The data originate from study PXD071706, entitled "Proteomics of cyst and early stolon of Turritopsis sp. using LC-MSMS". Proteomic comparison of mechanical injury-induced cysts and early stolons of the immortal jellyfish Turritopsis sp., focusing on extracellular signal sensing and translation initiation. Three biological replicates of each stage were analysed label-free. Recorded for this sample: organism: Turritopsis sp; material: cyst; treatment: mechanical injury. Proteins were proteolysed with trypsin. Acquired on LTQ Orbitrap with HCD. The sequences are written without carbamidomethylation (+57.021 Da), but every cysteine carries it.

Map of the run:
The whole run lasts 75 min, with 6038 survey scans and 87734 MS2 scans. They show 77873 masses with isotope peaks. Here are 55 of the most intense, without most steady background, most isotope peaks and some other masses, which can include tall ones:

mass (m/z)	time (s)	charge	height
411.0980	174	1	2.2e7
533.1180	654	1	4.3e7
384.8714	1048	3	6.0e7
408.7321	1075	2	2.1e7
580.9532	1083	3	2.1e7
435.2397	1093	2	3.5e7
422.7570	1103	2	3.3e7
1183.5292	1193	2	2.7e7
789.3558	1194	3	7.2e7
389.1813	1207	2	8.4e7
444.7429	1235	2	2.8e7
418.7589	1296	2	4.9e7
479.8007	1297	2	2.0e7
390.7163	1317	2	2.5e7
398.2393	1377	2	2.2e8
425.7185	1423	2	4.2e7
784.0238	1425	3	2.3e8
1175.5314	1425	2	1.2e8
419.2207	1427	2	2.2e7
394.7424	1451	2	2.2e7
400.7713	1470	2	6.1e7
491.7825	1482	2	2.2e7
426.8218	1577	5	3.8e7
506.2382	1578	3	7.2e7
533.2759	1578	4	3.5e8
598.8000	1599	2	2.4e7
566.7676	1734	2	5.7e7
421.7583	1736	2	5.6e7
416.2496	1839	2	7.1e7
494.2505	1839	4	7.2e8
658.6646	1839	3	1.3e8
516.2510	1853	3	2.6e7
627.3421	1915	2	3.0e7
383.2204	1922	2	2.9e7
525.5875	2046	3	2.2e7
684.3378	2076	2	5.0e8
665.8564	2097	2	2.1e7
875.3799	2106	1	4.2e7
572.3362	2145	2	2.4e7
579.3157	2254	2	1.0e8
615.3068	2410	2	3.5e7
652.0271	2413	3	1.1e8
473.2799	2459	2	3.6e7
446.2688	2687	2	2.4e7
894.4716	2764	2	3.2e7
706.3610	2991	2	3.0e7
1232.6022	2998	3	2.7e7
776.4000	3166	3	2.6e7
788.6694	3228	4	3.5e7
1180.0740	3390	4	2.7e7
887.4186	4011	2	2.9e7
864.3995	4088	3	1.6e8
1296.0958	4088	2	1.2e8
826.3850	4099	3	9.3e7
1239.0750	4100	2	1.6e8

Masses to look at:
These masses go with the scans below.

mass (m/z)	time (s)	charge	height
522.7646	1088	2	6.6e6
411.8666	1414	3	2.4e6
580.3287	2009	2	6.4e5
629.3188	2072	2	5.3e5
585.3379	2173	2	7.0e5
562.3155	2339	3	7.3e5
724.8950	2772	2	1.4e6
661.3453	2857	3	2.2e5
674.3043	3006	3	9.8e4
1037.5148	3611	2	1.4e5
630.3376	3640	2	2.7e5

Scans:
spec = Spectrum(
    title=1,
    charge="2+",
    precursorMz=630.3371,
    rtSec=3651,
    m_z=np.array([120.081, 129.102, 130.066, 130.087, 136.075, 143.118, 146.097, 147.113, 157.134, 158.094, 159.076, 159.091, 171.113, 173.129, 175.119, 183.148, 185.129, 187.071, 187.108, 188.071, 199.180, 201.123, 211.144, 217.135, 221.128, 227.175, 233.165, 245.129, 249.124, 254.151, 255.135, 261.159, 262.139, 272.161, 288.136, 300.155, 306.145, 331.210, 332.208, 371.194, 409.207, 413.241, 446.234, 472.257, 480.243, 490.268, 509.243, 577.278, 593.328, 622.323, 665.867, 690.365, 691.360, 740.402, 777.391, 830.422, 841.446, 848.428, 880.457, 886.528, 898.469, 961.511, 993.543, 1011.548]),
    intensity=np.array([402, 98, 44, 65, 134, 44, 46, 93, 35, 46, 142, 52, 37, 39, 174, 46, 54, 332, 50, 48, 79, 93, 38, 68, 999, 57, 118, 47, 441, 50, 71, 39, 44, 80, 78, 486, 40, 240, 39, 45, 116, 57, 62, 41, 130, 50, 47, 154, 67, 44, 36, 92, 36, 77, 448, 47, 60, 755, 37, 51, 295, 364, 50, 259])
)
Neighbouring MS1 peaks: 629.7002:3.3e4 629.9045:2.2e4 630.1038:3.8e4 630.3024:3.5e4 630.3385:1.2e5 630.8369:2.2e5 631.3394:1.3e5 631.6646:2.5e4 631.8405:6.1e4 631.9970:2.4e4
Identified fragments: 147.113 is y1 +K, 262.139 is y2 +D, 409.207 is y3 +F, 480.243 is y4 +A, 593.328 is y5 +L, 740.402 is y6 +F, 841.446 is y7 +T, 898.469 is y8 +G, 1011.548 is y9 +I, 249.124 is b2 +TF, 129.102 is y1-H2O, 130.087 is y1-NH3, 880.457 is y8-H2O, 993.543 is y9-H2O, 221.128 is a2, 254.151 is IGT-H2O internal, 272.161 is IGT internal, 288.136 is GTF-H2O internal, 306.145 is GTF internal, 120.081 is imm(F)
Peptide matches:
- TFIGTFLAFDK	confident

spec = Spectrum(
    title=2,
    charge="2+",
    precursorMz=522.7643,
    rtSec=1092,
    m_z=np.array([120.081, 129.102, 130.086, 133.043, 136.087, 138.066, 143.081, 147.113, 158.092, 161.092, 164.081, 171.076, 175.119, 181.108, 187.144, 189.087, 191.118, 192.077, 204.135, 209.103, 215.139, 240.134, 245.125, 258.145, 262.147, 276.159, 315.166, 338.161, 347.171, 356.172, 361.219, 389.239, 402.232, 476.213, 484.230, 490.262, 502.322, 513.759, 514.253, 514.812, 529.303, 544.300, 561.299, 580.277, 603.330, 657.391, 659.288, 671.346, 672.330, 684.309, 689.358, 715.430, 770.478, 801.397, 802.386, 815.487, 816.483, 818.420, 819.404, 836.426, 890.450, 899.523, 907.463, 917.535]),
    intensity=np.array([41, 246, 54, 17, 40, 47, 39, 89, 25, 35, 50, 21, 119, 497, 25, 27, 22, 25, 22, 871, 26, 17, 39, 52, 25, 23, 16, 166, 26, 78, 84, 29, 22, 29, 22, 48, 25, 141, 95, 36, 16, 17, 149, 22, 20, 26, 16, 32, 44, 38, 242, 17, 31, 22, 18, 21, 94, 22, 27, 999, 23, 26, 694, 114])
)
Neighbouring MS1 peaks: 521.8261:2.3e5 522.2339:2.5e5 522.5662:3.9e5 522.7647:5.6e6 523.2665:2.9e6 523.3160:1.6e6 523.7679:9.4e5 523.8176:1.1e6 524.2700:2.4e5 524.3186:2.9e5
Identified fragments: 175.119 is y1 +R, 361.219 is y3 +VS, 490.262 is y4 +E, 561.299 is y5 +A, 689.358 is y6 +Q, 836.426 is y7 +F, 907.463 is y8 +A, 209.103 is b2 +HA, 356.172 is b3 +F, 484.230 is b4 +Q, 684.309 is b6 +AE, 158.092 is y1-NH3, 245.125 is y2-NH3, 671.346 is y6-H2O, 672.330 is y6-NH3, 818.420 is y7-H2O, 819.404 is y7-NH3, 338.161 is b3-H2O, 181.108 is a2, 513.759 is p-H2O²⁺, 514.253 is p-NH3²⁺, 347.171 is AFQ internal, 476.213 is FQAE internal, 120.081 is imm(F)
Peptide matches:
- HAFQAEVSR	confident

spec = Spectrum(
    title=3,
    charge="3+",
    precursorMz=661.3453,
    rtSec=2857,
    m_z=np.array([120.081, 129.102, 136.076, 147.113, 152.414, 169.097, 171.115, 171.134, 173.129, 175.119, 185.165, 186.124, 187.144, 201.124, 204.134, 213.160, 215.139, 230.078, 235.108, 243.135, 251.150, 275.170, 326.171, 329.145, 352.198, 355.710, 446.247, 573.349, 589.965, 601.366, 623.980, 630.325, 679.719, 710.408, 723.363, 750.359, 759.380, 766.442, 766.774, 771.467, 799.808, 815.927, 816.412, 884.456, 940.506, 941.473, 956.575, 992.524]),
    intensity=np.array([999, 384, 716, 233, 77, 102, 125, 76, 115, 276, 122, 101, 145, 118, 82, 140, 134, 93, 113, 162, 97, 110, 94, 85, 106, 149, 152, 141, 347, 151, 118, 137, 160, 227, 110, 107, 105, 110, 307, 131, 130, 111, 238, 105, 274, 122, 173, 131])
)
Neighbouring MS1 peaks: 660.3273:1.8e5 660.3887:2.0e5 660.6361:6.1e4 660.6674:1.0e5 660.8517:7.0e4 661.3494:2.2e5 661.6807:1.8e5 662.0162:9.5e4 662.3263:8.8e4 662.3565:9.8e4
Identified fragments: 175.119 is y1 +R, 573.349 is y4 +WLV, 710.408 is y5 +H, 355.710 is y5²⁺, 940.506 is y7 +SE[Methyl], 630.325 is y10²⁺ +AFT, 759.380 is y12²⁺ +EE, 815.927 is y13²⁺ +L, 884.456 is y14²⁺ +H, 589.965 is y14³⁺, 215.139 is b2 +LT, 352.198 is b3 +H, 723.363 is b6 +LEE, 941.473 is b8 +AF, 750.359 is y12-H2O²⁺, 187.144 is a2, 120.081 is imm(F)
Peptide matches:
- LTHLEEAFTSE[Methyl]HWLVR	probable

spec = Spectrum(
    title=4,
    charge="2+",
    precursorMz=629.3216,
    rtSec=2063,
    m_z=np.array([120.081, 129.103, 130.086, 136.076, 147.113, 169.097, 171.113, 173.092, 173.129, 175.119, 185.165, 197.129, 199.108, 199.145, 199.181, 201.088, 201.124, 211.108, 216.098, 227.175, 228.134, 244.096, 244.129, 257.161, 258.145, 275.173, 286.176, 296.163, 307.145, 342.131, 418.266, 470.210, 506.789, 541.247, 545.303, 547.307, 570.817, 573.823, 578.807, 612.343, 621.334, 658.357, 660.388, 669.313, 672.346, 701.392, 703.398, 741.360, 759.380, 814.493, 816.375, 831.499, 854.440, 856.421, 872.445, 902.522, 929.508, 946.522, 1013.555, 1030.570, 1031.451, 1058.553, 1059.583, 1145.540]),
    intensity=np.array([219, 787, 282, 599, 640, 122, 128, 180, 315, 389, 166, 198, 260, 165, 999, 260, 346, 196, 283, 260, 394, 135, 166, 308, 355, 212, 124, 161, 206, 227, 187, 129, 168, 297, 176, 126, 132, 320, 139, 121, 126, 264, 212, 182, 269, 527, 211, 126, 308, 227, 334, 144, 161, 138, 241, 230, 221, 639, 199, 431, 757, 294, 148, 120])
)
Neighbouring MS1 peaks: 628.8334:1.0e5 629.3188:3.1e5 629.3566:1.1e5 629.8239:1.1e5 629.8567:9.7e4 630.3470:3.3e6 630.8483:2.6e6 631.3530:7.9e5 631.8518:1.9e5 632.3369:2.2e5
Identified fragments: 147.113 is y1 +K, 307.145 is y2 +C, 470.210 is y3 +Y, 541.247 is y4 +A, 669.313 is y5 +Q, 816.375 is y6 +F, 1031.451 is y8 +SQ, 227.175 is b2 +II, 129.103 is y1-H2O, 130.086 is y1-NH3, 199.181 is a2, 120.081 is imm(F), 136.076 is imm(Y)
Peptide matches:
- IISQFQAYCK	confident

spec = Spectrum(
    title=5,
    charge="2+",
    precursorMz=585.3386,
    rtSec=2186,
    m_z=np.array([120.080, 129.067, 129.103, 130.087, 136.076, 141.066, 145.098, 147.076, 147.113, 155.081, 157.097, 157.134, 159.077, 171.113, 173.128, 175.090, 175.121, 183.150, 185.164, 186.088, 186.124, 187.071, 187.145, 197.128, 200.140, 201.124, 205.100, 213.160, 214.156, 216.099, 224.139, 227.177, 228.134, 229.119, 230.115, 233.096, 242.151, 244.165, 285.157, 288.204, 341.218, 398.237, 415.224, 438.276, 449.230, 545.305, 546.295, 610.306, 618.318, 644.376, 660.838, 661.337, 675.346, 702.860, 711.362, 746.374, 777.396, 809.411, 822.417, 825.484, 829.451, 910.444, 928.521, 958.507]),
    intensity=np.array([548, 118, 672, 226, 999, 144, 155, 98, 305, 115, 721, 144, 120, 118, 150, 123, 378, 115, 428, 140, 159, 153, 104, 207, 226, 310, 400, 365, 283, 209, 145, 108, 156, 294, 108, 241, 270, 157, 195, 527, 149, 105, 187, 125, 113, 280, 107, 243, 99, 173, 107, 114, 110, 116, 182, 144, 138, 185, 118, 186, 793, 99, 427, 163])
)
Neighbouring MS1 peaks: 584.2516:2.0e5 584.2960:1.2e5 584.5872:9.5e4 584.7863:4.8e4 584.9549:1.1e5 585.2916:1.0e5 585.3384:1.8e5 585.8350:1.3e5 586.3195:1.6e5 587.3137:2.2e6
Identified fragments: 175.121 is y1 +R, 288.204 is y2 +I, 545.305 is y5 +AAD, 644.376 is y6 +V, 829.451 is y8 +GQ, 415.224 is y8²⁺, 928.521 is y9 +V, 242.151 is b2 +QL, 341.218 is b3 +V, 398.237 is b4 +G, 224.139 is b2-H2O, 214.156 is a2, 285.157 is VGQ internal
Peptide matches:
- QLVGQVAADIR	confident

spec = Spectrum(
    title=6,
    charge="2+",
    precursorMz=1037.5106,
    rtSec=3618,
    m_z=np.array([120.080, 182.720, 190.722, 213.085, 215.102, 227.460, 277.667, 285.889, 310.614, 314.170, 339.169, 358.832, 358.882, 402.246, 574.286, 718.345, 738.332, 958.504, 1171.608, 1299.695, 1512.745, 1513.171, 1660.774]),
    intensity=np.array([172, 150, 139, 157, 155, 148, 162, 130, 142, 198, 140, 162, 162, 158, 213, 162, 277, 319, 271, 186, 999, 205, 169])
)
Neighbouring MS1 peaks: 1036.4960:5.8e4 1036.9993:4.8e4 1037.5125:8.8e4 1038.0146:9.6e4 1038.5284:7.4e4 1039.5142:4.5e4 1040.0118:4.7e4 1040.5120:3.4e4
Identified fragments: 402.246 is y3 +LNR, 574.286 is y5 +GD, 958.504 is y9, 1171.608 is y11 +NV, 1512.745 is y14 +PED, 215.102 is b2 +VD, 314.170 is b3 +V, 120.080 is imm(F)
Peptide matches:
- VDVFTPEDNVGDVIGDLNR	probable

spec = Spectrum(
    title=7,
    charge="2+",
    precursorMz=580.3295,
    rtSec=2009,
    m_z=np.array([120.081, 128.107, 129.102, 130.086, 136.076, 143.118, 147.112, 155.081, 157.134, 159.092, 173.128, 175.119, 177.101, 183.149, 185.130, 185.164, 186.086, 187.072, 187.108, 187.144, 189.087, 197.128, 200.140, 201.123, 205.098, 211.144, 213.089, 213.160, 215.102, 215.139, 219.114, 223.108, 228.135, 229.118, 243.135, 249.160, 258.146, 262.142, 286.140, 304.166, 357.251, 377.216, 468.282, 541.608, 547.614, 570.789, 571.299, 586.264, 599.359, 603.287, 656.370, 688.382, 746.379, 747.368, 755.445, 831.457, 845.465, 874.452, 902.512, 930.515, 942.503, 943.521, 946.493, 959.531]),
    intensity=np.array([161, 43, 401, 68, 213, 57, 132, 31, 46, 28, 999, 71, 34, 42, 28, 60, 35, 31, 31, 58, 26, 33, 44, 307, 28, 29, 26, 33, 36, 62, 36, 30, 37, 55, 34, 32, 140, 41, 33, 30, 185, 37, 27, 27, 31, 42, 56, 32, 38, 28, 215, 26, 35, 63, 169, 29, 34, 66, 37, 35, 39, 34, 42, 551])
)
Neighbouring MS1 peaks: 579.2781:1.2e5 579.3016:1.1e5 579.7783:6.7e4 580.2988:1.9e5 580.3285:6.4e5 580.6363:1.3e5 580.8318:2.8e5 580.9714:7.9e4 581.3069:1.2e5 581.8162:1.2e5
Identified fragments: 147.112 is y1 +K, 357.251 is y3 +PL, 599.359 is y5 +NQ, 656.370 is y6 +G, 755.445 is y7 +V, 902.512 is y8 +F, 959.531 is y9 +G, 201.123 is b2 +TV, 258.146 is b3 +G, 129.102 is y1-H2O, 130.086 is y1-NH3, 468.282 is y4-NH3, 942.503 is y9-NH3, 173.128 is a2, 177.101 is GF-CO internal, 183.149 is PL-CO internal, 205.098 is GF internal, 211.144 is PL internal, 304.166 is VGF internal, 120.081 is imm(F)
Peptide matches:
- TVGFVGNQPLK	confident

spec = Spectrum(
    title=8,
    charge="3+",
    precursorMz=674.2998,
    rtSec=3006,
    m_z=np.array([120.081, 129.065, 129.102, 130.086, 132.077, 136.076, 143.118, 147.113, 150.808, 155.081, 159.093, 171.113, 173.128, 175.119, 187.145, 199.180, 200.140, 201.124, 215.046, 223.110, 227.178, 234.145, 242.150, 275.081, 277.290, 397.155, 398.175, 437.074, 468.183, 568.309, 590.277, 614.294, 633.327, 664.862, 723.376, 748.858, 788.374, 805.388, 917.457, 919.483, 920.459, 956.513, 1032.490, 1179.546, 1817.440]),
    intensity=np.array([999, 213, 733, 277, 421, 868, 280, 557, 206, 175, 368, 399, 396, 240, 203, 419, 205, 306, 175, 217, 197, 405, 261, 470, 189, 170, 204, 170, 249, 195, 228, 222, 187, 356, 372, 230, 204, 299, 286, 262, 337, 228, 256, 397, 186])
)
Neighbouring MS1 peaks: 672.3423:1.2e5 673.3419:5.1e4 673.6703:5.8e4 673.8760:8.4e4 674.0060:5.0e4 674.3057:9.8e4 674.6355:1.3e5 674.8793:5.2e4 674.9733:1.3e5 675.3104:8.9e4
Identified fragments: 147.113 is y1 +K, 234.145 is y2 +S, 723.376 is y7, 917.457 is y9 +GH, 1032.490 is y10 +D, 1179.546 is y11 +F, 590.277 is y11²⁺, 748.858 is y14²⁺ +FAV, 275.081 is b2 +NC, 129.102 is y1-H2O, 130.086 is y1-NH3, 398.175 is SYF internal, 120.081 is imm(F), 136.076 is imm(Y)
Peptide matches:
- NCSYFAVFDGHAGDFVSK	probable

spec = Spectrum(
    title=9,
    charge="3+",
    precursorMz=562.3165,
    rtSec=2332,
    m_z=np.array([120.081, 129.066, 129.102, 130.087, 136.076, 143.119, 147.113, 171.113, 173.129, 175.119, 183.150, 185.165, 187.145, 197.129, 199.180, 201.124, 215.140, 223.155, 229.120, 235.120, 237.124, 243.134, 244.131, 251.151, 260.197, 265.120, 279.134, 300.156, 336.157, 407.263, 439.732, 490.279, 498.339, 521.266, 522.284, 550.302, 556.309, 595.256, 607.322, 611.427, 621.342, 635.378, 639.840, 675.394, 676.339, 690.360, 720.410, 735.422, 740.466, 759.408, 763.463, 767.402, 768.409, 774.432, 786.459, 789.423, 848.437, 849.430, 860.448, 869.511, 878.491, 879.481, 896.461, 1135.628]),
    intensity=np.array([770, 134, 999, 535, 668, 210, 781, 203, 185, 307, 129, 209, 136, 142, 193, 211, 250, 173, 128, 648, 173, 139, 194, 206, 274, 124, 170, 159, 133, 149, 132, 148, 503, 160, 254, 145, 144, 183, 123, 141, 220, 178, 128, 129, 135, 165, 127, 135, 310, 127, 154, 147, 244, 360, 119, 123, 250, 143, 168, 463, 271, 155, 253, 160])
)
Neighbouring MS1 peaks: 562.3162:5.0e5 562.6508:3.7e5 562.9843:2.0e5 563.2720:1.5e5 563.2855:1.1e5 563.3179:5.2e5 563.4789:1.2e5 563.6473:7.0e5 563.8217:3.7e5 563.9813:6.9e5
Identified fragments: 147.113 is y1 +K, 260.197 is y2 +L, 407.263 is y3 +F, 522.284 is y4 +D, 635.378 is y5 +I, 763.463 is y6 +K, 878.491 is y7 +D, 675.394 is y12²⁺, 774.432 is y14²⁺ +PT, 235.120 is b2 +HP, 639.840 is b12²⁺, 129.102 is y1-H2O, 130.087 is y1-NH3, 676.339 is b7-H2O, 789.423 is b8-H2O, 556.309 is p-H2O³⁺, 120.081 is imm(F)
Peptide matches:
- HPTSIGTIDKIDFLK	confident

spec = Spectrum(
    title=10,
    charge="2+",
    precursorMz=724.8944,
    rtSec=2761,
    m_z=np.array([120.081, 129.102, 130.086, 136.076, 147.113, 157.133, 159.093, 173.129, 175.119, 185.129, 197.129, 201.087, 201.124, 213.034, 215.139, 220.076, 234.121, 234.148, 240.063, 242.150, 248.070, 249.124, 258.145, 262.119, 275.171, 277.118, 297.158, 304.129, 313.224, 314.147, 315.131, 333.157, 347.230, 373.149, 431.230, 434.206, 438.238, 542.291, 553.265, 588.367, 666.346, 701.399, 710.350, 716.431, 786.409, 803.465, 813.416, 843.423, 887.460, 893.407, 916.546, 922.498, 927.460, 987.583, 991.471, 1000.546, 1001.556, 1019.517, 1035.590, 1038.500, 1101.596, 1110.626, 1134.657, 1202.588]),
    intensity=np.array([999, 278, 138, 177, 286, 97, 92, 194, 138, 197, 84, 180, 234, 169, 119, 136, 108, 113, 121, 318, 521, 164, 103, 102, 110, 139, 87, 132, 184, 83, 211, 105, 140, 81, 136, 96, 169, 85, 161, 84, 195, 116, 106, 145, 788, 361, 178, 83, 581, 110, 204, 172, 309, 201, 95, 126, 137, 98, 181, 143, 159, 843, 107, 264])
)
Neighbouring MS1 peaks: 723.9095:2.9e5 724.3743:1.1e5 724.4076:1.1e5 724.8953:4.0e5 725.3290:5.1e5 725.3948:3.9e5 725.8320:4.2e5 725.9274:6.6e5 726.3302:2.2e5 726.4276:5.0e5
Identified fragments: 147.113 is y1 +K, 234.148 is y2 +S, 347.230 is y3 +I, 588.367 is y6 +AAV, 716.431 is y8 +GA, 803.465 is y9 +S, 916.546 is y10 +L, 987.583 is y11 +A, 1134.657 is y12 +F, 201.087 is b2 +AE, 315.131 is b3 +N, 129.102 is y1-H2O, 130.086 is y1-NH3, 242.150 is AAV internal, 258.145 is LSG internal, 333.157 is NFA internal, 120.081 is imm(F)
Peptide matches:
- AENFALSGAAAVISK	confident

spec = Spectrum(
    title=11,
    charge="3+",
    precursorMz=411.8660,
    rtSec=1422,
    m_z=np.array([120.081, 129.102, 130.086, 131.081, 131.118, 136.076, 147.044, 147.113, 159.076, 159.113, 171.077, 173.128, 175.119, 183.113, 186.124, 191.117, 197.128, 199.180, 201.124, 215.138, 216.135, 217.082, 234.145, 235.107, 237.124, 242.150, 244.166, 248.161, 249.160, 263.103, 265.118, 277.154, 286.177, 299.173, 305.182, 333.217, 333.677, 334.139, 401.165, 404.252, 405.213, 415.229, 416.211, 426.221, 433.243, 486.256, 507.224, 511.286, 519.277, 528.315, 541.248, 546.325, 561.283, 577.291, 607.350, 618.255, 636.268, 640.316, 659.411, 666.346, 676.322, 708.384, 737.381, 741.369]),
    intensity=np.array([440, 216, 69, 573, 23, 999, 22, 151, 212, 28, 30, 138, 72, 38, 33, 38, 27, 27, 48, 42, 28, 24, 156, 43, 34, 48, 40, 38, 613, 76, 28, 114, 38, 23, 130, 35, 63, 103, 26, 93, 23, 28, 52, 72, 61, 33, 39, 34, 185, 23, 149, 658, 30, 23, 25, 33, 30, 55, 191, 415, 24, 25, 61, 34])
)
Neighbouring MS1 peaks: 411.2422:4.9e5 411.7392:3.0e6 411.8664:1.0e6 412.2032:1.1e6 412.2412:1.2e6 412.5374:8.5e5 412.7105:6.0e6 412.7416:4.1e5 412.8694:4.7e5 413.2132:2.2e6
Identified fragments: 175.119 is y1 +R, 426.221 is y4 +GGH, 541.248 is y5 +D, 640.316 is y6 +V, 741.369 is y7 +T, 217.082 is b2 +ES, 136.076 is imm(Y)
Peptide matches:
- ESIYTVDGGHR	possible
- ESLYTVDGGHR	possible

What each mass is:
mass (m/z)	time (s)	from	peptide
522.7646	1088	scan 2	HAFQAEVSR
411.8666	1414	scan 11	ESIYTVDGGHR (I or L uncertain)
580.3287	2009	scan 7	TVGFVGNQPLK
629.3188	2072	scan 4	IISQFQAYCK
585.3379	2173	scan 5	QLVGQVAADIR
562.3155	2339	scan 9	HPTSIGTIDKIDFLK
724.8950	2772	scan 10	AENFALSGAAAVISK
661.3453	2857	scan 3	LTHLEEAFTSE[Methyl]HWLVR
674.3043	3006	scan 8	NCSYFAVFDGHAGDFVSK
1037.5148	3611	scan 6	VDVFTPEDNVGDVIGDLNR
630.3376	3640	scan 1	TFIGTFLAFDK